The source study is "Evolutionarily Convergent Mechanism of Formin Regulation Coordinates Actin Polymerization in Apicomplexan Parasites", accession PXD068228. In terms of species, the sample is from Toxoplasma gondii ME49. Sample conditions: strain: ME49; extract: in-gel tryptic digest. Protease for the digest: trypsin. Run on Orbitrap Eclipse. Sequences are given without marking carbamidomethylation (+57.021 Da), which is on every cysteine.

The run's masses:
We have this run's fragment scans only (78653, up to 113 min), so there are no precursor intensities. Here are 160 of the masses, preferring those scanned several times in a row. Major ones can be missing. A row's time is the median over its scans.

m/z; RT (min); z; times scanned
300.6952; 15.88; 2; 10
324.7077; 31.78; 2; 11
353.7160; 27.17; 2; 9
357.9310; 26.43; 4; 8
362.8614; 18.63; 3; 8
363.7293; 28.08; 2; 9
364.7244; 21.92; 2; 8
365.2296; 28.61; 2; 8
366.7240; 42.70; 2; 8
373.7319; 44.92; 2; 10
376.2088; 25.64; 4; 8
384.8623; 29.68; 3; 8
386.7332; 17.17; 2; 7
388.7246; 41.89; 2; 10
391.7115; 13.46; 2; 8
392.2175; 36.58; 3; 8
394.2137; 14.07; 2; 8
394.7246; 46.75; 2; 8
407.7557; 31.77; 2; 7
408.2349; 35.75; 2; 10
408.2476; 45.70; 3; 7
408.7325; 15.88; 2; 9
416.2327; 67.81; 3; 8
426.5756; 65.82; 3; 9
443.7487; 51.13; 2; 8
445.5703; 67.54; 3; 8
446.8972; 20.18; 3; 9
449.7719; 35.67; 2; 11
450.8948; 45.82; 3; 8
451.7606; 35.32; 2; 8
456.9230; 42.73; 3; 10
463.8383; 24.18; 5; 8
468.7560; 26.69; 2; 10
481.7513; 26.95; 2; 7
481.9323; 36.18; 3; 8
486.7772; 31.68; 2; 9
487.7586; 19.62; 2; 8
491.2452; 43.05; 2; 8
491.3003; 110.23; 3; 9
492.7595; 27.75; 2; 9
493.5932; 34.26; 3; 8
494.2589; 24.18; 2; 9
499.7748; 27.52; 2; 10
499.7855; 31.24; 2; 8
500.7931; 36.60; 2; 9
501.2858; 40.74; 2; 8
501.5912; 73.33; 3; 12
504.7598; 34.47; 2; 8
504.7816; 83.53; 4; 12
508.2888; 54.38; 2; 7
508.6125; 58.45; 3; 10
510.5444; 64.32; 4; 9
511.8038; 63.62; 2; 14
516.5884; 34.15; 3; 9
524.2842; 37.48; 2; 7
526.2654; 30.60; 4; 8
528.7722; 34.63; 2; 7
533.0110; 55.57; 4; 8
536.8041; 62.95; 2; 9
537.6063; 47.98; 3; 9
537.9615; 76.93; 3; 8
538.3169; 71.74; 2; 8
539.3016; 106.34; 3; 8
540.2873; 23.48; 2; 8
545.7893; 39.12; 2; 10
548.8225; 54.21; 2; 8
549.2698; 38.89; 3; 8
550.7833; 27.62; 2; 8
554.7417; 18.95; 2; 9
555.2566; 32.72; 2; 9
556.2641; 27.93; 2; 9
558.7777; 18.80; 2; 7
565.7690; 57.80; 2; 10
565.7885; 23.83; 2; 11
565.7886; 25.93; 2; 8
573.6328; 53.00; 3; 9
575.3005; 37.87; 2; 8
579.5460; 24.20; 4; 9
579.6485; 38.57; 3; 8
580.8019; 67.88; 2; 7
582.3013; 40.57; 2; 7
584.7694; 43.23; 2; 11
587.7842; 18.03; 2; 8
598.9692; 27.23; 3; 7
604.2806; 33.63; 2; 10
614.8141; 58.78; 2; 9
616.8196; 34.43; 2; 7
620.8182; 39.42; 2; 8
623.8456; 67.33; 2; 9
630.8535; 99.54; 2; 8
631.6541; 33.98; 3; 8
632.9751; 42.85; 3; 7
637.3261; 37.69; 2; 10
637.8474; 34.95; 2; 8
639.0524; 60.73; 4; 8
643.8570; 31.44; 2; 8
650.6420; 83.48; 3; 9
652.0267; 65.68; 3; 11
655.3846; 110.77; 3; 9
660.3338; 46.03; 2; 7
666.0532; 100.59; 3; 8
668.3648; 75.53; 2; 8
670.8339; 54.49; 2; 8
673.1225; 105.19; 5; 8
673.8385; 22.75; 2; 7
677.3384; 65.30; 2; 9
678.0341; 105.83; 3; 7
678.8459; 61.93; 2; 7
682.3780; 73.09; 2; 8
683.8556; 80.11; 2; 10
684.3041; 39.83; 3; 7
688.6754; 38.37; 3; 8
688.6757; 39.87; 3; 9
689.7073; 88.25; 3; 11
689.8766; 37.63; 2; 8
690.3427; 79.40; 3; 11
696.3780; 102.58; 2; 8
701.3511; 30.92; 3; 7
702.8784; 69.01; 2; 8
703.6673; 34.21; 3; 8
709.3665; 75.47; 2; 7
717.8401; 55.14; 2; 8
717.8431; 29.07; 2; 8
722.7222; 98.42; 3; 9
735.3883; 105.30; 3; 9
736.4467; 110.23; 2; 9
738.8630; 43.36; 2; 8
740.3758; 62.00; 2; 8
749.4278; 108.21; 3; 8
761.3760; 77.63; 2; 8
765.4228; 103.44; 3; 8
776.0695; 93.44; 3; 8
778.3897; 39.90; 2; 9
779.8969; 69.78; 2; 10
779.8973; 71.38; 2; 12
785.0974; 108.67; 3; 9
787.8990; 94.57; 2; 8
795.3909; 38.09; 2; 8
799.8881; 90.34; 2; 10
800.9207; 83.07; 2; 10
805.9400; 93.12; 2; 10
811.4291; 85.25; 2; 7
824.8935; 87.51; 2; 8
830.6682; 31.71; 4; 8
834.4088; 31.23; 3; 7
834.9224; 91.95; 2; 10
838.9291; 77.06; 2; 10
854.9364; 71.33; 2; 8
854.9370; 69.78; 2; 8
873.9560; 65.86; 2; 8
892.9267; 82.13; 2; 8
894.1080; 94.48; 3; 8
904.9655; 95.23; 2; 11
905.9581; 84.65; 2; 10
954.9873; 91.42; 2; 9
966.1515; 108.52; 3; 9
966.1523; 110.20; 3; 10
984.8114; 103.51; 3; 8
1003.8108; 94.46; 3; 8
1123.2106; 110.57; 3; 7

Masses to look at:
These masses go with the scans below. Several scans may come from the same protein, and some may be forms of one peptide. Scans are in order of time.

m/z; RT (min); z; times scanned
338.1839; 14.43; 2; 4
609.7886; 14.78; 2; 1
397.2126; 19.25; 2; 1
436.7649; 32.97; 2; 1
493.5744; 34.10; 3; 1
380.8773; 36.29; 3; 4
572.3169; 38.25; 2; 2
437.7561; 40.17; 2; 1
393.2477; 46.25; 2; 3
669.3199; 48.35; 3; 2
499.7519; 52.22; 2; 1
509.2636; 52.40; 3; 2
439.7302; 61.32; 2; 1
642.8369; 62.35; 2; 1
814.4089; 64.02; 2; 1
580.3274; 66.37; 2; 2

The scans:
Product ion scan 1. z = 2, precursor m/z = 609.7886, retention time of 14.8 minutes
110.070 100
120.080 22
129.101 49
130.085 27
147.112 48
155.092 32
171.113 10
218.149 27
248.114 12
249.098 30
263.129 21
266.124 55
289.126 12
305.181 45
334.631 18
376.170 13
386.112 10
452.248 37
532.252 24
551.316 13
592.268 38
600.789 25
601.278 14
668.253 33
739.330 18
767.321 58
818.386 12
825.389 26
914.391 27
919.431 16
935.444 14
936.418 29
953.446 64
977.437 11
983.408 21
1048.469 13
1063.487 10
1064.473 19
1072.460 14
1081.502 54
Peaks accounted for: y_1 147.112; y_2 218.149; y_3 305.181; y_4 452.248; y_5 551.316; y_7 825.389; y_8 953.446; y_9 1081.502; b_2 266.124; b_5 668.253; b_5²⁺ 334.631; b_6 767.321; b_7 914.391; b_9 1072.460; y_1-H2O 129.101; y_1-NH3 130.085; y_8-H2O 935.444; y_8-NH3 936.418; y_9-H2O 1063.487; y_9-NH3 1064.473; y_9-H2O²⁺ 532.252; b_2-H2O 248.114; b_2-NH3 249.098; b_3-H2O 376.170; b_8-H2O 983.408; a_6 739.330; precursor-NH3²⁺ 601.278; H immonium 110.070; F immonium 120.080
Proposed sequence: HQQNCVFSAK
Chance of being right: 99%
Protein: WD domain, G-beta repeat-containing protein (TGME49_269770, S8F1A6)

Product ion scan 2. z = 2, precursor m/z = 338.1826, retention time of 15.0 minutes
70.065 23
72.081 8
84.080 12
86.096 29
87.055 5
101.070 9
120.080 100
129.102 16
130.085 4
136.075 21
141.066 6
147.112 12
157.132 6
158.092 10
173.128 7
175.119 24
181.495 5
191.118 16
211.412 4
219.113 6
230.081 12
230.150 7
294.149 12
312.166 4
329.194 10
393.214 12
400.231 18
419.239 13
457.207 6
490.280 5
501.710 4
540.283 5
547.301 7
Peaks accounted for: y_1 175.119; y_3 329.194; y_4 400.231; y_5 547.301; y_1-NH3 158.092; y_3-NH3 312.166; a_2 101.070; int. AF-CO 191.118; int. AF 219.113; P immonium 70.065; F immonium 120.080
Proposed sequence: GAFAGPR
Chance of being right: 75%
Protein: WD domain, G-beta repeat-containing protein (TGME49_269770, S8F1A6), if the peptide is right

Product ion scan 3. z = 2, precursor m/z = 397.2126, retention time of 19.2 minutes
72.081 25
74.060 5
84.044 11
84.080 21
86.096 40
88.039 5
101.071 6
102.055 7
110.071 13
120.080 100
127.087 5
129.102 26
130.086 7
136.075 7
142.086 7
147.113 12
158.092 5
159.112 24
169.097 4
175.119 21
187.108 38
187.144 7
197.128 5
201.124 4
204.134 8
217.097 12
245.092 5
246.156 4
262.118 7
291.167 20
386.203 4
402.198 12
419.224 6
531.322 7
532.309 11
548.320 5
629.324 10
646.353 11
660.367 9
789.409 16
Peaks accounted for: y_1 147.113; y_2 204.134; y_3 291.167; y_4 419.224; y_5 532.309; y_6 646.353; b_2 262.118; y_1-H2O 129.102; y_1-NH3 130.086; y_2-NH3 187.108; y_4-NH3 402.198; y_6-NH3 629.324; b_2-NH3 245.092; int. LQSG 386.203; Q-NH3 immonium 84.044; K-NH3 immonium 84.080; L/I immonium 86.096; Q immonium 101.071; F immonium 120.080
Proposed sequence: FNLQSGK
Chance of being right: 99%
Protein: WD domain, G-beta repeat-containing protein (TGME49_269770, S8F1A6)

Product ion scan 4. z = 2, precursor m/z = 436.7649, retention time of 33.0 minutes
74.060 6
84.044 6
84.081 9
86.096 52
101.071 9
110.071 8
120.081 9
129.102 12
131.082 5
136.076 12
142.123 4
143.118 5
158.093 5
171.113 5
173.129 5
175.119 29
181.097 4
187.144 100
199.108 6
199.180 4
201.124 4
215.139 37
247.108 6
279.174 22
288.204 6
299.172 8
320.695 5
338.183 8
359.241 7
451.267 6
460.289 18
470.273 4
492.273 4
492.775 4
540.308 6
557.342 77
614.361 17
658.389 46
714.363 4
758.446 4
Peaks accounted for: y_1 175.119; y_2 288.204; y_3 359.241; y_4 460.289; y_5 557.342; y_5²⁺ 279.174; y_6 658.389; b_2 215.139; y_1-NH3 158.093; y_6-H2O²⁺ 320.695; a_1 74.060; a_2 187.144; int. TP-CO 171.113; int. TP-H2O 181.097; int. TP 199.108; L/I immonium 86.096
Proposed sequence: TLTPTALR
Chance of being right: 99%
Protein: WD domain, G-beta repeat-containing protein (TGME49_269770, S8F1A6)

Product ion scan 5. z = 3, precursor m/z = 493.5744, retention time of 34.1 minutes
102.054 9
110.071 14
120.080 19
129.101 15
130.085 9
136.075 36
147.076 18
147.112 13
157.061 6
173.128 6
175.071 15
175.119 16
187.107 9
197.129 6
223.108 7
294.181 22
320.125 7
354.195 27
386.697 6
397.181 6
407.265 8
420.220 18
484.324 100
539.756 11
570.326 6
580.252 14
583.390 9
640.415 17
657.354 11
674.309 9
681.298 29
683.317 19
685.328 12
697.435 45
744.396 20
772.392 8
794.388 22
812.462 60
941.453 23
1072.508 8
Peaks accounted for: y_1 175.119; y_4 420.220; y_5 580.252; y_6 681.298; y_7 794.388; y_8 941.453; y_9²⁺ 539.756; y_12²⁺ 683.317; b_6 685.328; y_12-H2O²⁺ 674.309; E immonium 102.054; H immonium 110.071; F immonium 120.080
Proposed sequence: LGTEHFITCSTGR
Chance of being right: 99%
Protein: WD domain, G-beta repeat-containing protein (TGME49_269770, S8F1A6)
Probable co-eluting peptide: KRAESYSSYIFK, 3+, precursor 493.59. Ions: y_1 147.112; y_2 294.181; y_3 407.265; y_4 570.326; y_6 744.396; b_9 1072.508

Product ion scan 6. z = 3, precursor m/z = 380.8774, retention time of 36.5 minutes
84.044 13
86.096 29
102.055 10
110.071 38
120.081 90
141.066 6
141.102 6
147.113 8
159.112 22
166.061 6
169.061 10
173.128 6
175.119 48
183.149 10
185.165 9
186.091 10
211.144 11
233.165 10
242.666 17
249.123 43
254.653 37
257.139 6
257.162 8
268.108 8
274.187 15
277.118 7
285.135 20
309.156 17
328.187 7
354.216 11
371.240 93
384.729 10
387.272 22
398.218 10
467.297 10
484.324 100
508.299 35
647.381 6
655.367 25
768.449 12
Peaks accounted for: y_1 175.119; y_2 274.187; y_3 371.240; y_4 508.299; y_4²⁺ 254.653; y_5 655.367; y_5²⁺ 328.187; y_6 768.449; y_6²⁺ 384.729; y_2-NH3 257.162; y_3-NH3 354.216; b_2-H2O 169.061; a_1 102.055; int. FH-CO 257.139; int. FH 285.135; int. LFH 398.218; E-H2O immonium 84.044; L/I immonium 86.096; H immonium 110.071; F immonium 120.081
Proposed sequence: EGSVLFHPVR
Chance of being right: 99%
Protein: WD domain, G-beta repeat-containing protein (TGME49_269770, S8F1A6)

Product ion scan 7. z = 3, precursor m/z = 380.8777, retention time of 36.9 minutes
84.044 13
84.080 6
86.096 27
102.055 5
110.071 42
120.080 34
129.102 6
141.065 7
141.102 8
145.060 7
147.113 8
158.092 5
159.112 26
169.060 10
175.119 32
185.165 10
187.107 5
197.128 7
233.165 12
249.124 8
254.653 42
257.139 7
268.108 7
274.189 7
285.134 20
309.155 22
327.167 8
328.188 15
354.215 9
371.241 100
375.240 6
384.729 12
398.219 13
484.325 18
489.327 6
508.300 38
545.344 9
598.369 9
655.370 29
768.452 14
Same precursor as scan 6 and at about the same time. Recurring here: that scan's y_2, y_3, y_4, y_4²⁺, y_5, y_5²⁺, y_6 and y_6²⁺.
Peaks accounted for: y_1 175.119; y_2 274.189; y_3 371.241; y_4 508.300; y_4²⁺ 254.653; y_5 655.370; y_5²⁺ 328.188; y_6 768.452; y_6²⁺ 384.729; y_1-NH3 158.092; y_3-NH3 354.215; b_2-H2O 169.060; a_1 102.055; int. GS 145.060; int. SV-CO 159.112; int. SV 187.107; int. PV 197.128; int. FH-CO 257.139; int. FH 285.134; int. LFH 398.219; E-H2O immonium 84.044; L/I immonium 86.096; H immonium 110.071; F immonium 120.080
Proposed sequence: EGSVLFHPVR
Chance of being right: 99%
Protein: WD domain, G-beta repeat-containing protein (TGME49_269770, S8F1A6)

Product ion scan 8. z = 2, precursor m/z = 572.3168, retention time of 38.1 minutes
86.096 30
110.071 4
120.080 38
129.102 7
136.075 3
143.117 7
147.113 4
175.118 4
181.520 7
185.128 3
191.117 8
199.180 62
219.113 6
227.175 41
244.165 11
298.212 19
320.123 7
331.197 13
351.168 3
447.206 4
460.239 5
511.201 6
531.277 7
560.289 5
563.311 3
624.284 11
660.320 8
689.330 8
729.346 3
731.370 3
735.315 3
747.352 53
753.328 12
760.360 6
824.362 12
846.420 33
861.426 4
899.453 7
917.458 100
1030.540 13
Peaks accounted for: y_1 147.113; y_2 244.165; y_3 331.197; y_4 460.239; y_5 531.277; y_6 660.320; y_7 747.352; y_8 846.420; y_9 917.458; y_10 1030.540; b_2 227.175; b_3 298.212; y_1-H2O 129.102; y_7-H2O 729.346; y_9-H2O 899.453; a_2 199.180; precursor-H2O²⁺ 563.311; int. LA 185.128; L/I immonium 86.096
Proposed sequence: LLAVSEAESPK
Chance of being right: 99%
Protein: WD domain, G-beta repeat-containing protein (TGME49_269770, S8F1A6)
Probable co-eluting peptide: GDFAELCM[Oxidation]GK, 2+, precursor 572.24. Ions: b_3 320.123; y_3 351.168; y_4 511.201; y_5 624.284; y_6 753.328; y_7 824.362

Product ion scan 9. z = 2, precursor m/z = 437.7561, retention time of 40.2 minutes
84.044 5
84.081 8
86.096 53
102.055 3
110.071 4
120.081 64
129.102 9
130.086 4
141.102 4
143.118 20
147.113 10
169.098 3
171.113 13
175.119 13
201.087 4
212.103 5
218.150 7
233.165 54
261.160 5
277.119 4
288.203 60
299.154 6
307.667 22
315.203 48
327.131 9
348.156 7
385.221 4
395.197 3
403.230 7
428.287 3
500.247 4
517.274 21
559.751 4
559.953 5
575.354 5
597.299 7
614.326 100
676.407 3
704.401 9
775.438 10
Peaks accounted for: y_1 147.113; y_2 218.150; y_3 315.203; y_4 428.287; y_5 575.354; y_6 704.401; y_7 775.438; b_2 171.113; y_1-H2O 129.102; y_1-NH3 130.086; a_2 143.118; int. AEF 348.156; E-H2O immonium 84.044; K-NH3 immonium 84.081; L/I immonium 86.096; E immonium 102.055; F immonium 120.081
Proposed sequence: VAEFLPAK
Chance of being right: 99%
Protein: WD domain, G-beta repeat-containing protein (TGME49_269770, S8F1A6)

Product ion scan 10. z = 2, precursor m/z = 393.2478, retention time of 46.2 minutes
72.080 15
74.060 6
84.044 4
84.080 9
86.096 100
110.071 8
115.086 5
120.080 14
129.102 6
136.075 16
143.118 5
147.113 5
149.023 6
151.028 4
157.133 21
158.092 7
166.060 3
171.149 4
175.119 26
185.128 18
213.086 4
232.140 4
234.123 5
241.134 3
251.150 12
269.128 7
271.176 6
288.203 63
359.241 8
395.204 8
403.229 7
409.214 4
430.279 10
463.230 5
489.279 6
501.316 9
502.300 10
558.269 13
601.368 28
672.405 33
Peaks accounted for: y_1 175.119; y_2 288.203; y_3 403.229; y_4 502.300; y_5 601.368; y_6 672.405; b_2 185.128; y_1-NH3 158.092; y_2-NH3 271.176; a_2 157.133; V immonium 72.080; L/I immonium 86.096
Proposed sequence: IAVVDLR
Chance of being right: 99%
Protein: WD domain, G-beta repeat-containing protein (TGME49_269770, S8F1A6)

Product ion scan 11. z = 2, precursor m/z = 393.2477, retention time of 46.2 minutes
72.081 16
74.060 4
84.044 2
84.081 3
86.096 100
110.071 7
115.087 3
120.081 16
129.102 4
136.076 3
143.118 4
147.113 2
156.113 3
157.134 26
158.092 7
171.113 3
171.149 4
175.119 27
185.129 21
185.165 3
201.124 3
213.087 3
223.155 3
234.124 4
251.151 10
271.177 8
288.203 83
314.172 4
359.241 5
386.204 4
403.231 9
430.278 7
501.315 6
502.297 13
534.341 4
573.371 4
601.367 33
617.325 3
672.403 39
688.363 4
Same precursor as scan 10 and at about the same time. The peaks in common include that scan's b_2, y_1, y_2, y_3, y_4, y_5 and y_6.
Peaks accounted for: y_1 175.119; y_2 288.203; y_3 403.231; y_4 502.297; y_5 601.367; y_6 672.403; b_2 185.129; y_1-NH3 158.092; y_2-NH3 271.177; y_3-NH3 386.204; a_2 157.134; int. AV-CO 143.118; int. AV 171.113; int. VVD 314.172; V immonium 72.081; L/I immonium 86.096
Proposed sequence: IAVVDLR
Chance of being right: 99%
Protein: WD domain, G-beta repeat-containing protein (TGME49_269770, S8F1A6)

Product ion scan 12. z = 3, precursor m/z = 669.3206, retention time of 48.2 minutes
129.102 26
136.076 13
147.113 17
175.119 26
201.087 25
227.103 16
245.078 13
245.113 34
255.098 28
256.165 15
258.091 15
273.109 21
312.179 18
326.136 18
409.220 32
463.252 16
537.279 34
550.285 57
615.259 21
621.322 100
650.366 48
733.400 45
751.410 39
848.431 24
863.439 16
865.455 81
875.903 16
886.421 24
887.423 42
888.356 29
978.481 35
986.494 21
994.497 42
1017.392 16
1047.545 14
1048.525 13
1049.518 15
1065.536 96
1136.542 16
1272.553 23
Peaks accounted for: y_1 147.113; y_5 463.252; y_6 550.285; y_7 621.322; y_9 863.439; y_10 978.481; y_11 1049.518; y_12 1136.542; y_17²⁺ 875.903; b_3 256.165; b_12 1272.553; y_1-H2O 129.102; int. PCTQQ 615.259
Proposed sequence: AALPCTQQSADEIASSSAAK
Chance of being right: 99%
Protein: WD domain, G-beta repeat-containing protein (TGME49_269770, S8F1A6)

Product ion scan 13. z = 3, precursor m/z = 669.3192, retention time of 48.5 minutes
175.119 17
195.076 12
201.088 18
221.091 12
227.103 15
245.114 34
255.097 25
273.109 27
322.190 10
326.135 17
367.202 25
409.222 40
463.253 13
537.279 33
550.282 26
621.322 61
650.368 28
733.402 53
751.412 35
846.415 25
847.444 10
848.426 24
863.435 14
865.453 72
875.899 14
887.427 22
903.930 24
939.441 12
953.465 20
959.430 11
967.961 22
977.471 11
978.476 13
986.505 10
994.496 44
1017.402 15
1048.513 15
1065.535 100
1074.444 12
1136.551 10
The same precursor as scan 12 and at about the same time. Shared peaks include that scan's y_5, y_6, y_7, y_10, y_12 and y_17²⁺.
Peaks accounted for: y_5 463.253; y_6 550.282; y_7 621.322; y_10 978.476; y_12 1136.551; y_17²⁺ 875.899; y_19²⁺ 967.961; y_9-NH3 846.415; b_9-H2O 939.441
Proposed sequence: AALPCTQQSADEIASSSAAK
Chance of being right: 90%
Protein: WD domain, G-beta repeat-containing protein (TGME49_269770, S8F1A6)

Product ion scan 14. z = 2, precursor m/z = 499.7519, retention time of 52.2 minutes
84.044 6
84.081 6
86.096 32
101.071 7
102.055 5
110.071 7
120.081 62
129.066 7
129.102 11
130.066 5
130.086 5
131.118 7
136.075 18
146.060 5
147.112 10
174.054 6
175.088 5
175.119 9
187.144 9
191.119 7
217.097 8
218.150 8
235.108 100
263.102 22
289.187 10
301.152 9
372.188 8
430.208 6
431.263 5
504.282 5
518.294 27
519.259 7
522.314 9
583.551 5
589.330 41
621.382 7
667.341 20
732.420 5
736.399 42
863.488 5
Peaks accounted for: y_1 147.112; y_2 218.150; y_3 289.187; y_5 431.263; y_6 518.294; y_7 589.330; y_8 736.399; b_2 263.102; y_1-H2O 129.102; y_1-NH3 130.086; a_2 235.108; int. ASAA 301.152; K-NH3 immonium 84.081; F immonium 120.081
Proposed sequence: DFFASAAAAK
Chance of being right: 99%
Protein: WD domain, G-beta repeat-containing protein (TGME49_269770, S8F1A6)

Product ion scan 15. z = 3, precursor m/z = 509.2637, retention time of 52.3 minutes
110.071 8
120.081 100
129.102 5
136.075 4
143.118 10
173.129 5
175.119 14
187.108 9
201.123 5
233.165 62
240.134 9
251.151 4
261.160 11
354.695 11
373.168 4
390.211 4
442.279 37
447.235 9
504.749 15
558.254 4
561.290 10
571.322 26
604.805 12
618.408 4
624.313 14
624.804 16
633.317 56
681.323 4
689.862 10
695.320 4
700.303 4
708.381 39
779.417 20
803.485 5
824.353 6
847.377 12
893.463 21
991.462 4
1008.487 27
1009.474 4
Peaks accounted for: y_1 175.119; y_4 442.279; y_5 571.322; y_6 708.381; y_6²⁺ 354.695; y_7 779.417; y_7²⁺ 390.211; y_8 893.463; y_8²⁺ 447.235; y_9 1008.487; y_9²⁺ 504.749; y_10²⁺ 561.290; y_11²⁺ 604.805; y_13²⁺ 689.862; b_2 261.160; y_9-NH3 991.462; y_12-H2O²⁺ 624.313; y_12-NH3²⁺ 624.804; a_2 233.165; int. SL-CO 173.129; int. SL 201.123; H immonium 110.071; F immonium 120.081
Proposed sequence: FLGSLDNAHEGPIR
Chance of being right: 99%
Protein: WD domain, G-beta repeat-containing protein (TGME49_269770, S8F1A6)

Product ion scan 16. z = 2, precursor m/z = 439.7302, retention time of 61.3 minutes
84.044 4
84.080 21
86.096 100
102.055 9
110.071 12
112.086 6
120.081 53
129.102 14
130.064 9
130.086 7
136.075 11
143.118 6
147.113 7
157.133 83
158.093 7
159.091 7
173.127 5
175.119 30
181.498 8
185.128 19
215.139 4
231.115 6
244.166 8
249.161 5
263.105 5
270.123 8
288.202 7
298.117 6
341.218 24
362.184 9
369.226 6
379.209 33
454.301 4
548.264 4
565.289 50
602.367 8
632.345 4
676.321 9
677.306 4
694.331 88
Peaks accounted for: y_1 175.119; y_3 379.209; y_4 565.289; y_5 694.331; b_2 185.128; y_1-NH3 158.093; y_3-NH3 362.184; y_4-NH3 548.264; y_5-H2O 676.321; y_5-NH3 677.306; a_2 157.133; E-H2O immonium 84.044; L/I immonium 86.096; E immonium 102.055; R-NH3 immonium 112.086; F immonium 120.081; W immonium 159.091
Proposed sequence: AIEWGFR
Chance of being right: 99%
Protein: WD domain, G-beta repeat-containing protein (TGME49_269770, S8F1A6)

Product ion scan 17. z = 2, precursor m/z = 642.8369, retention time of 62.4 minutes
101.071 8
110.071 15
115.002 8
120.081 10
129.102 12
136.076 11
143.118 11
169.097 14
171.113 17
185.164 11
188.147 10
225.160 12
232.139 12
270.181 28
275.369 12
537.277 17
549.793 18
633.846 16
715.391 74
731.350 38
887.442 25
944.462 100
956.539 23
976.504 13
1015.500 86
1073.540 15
Peaks accounted for: y_2 232.139; y_6 731.350; y_8 887.442; y_9 944.462; y_10 1015.500; b_2 171.113; b_3 270.181; a_2 143.118
Proposed sequence: GLVAGGVSPWEGR
Chance of being right: 99%
Protein: WD domain, G-beta repeat-containing protein (TGME49_269770, S8F1A6)

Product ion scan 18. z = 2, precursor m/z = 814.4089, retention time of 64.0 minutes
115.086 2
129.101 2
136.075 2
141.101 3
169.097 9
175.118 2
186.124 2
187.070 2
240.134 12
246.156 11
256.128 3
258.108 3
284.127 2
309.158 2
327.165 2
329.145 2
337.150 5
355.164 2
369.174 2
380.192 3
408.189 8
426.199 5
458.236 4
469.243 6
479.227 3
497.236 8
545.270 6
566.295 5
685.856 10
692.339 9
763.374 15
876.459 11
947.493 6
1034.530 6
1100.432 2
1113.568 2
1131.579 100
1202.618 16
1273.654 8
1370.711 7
Peaks accounted for: y_1 175.118; y_2 246.156; y_4 458.236; y_5 545.270; y_6 692.339; y_7 763.374; y_8 876.459; y_9 947.493; y_10 1034.530; y_11 1131.579; y_11²⁺ 566.295; y_12 1202.618; y_13 1273.654; y_14 1370.711; y_14²⁺ 685.856; b_2 187.070; b_3 258.108; b_4 355.164; b_5 426.199; b_6 497.236; y_11-H2O 1113.568; b_4-H2O 337.150; b_5-H2O 408.189; b_6-H2O 479.227; a_4 327.165; a_6 469.243; int. AP-CO 141.101; int. AP 169.097; int. APA 240.134; int. APS 256.128; int. PDA 284.127
Proposed sequence: EGAPAAPSAIAFSPDAR
Chance of being right: 99%
Protein: WD domain, G-beta repeat-containing protein (TGME49_269770, S8F1A6)

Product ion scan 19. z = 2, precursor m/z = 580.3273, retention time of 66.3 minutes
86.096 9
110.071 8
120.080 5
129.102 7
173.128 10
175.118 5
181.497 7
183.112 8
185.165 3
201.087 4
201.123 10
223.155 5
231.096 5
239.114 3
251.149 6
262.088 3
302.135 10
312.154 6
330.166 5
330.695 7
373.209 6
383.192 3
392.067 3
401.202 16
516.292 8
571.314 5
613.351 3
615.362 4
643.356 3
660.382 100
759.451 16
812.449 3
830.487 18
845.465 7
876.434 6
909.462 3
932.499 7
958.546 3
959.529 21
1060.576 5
Peaks accounted for: y_1 175.118; y_6 660.382; y_6²⁺ 330.695; y_7 759.451; y_8 830.487; y_9 959.529; y_10 1060.576; b_2 201.123; b_3 330.166; b_4 401.202; y_6-NH3 643.356; b_2-H2O 183.112; b_3-H2O 312.154; b_4-H2O 383.192; a_2 173.128; a_4 373.209; int. EA 201.087; int. TE 231.096; int. TEA 302.135; L/I immonium 86.096; F immonium 120.080
Proposed sequence: VTEAVPFGLAR
Chance of being right: 99%
Protein: WD domain, G-beta repeat-containing protein (TGME49_269770, S8F1A6)

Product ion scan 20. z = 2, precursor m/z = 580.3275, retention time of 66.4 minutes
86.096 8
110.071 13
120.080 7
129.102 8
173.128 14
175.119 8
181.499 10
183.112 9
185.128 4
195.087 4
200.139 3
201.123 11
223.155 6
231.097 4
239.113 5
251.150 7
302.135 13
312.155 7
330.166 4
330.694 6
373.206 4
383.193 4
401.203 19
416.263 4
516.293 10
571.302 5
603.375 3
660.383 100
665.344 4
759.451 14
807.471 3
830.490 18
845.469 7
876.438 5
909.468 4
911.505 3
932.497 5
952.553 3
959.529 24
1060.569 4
The same precursor as scan 19 and at about the same time. Shared peaks include that scan's b_4, y_1, y_6, y_6²⁺, y_7, y_8, y_9 and y_10.
Peaks accounted for: y_1 175.119; y_4 416.263; y_6 660.383; y_6²⁺ 330.694; y_7 759.451; y_8 830.490; y_9 959.529; y_10 1060.569; b_2 201.123; b_3 330.166; b_4 401.203; b_2-H2O 183.112; b_3-H2O 312.155; b_4-H2O 383.193; a_2 173.128; a_4 373.206; int. LA 185.128; int. TE 231.097; int. TEA 302.135; L/I immonium 86.096; F immonium 120.080
Proposed sequence: VTEAVPFGLAR
Chance of being right: 99%
Protein: WD domain, G-beta repeat-containing protein (TGME49_269770, S8F1A6)

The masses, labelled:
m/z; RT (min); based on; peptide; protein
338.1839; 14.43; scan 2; GAFAGPR (uncertain); WD domain, G-beta repeat-containing protein (S8F1A6), if the peptide is right
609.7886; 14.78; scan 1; HQQNCVFSAK; WD domain, G-beta repeat-containing protein (S8F1A6)
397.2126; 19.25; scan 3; FNLQSGK; WD domain, G-beta repeat-containing protein (S8F1A6)
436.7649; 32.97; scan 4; TLTPTALR; WD domain, G-beta repeat-containing protein (S8F1A6)
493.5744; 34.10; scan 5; LGTEHFITCSTGR; WD domain, G-beta repeat-containing protein (S8F1A6)
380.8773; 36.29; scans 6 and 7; EGSVLFHPVR; WD domain, G-beta repeat-containing protein (S8F1A6)
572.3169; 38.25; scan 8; LLAVSEAESPK; WD domain, G-beta repeat-containing protein (S8F1A6)
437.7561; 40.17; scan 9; VAEFLPAK; WD domain, G-beta repeat-containing protein (S8F1A6)
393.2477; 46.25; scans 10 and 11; IAVVDLR; WD domain, G-beta repeat-containing protein (S8F1A6)
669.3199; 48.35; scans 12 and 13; AALPCTQQSADEIASSSAAK; WD domain, G-beta repeat-containing protein (S8F1A6)
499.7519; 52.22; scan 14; DFFASAAAAK; WD domain, G-beta repeat-containing protein (S8F1A6)
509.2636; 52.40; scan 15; FLGSLDNAHEGPIR; WD domain, G-beta repeat-containing protein (S8F1A6)
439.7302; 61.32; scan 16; AIEWGFR; WD domain, G-beta repeat-containing protein (S8F1A6)
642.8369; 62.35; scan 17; GLVAGGVSPWEGR; WD domain, G-beta repeat-containing protein (S8F1A6)
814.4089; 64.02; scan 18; EGAPAAPSAIAFSPDAR; WD domain, G-beta repeat-containing protein (S8F1A6)
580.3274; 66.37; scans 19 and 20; VTEAVPFGLAR; WD domain, G-beta repeat-containing protein (S8F1A6)

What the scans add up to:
- Scans 1, 3, 4, 5, 6, 7, 8, 9, 10, 11, 12, 13, 14, 15, 16, 17, 18, 19 and 20: 15 peptides of WD domain, G-beta repeat-containing protein (TGME49_269770, S8F1A6). These scans cover residues 12-24, 28-47, 93-102, 107-130, 180-187, 237-246, 362-368, 429-442, 522-531, 537-543, 586-593, 626-632, 743-759 and 996-1006 of its 1127 residues. Scan 2 may belong here too.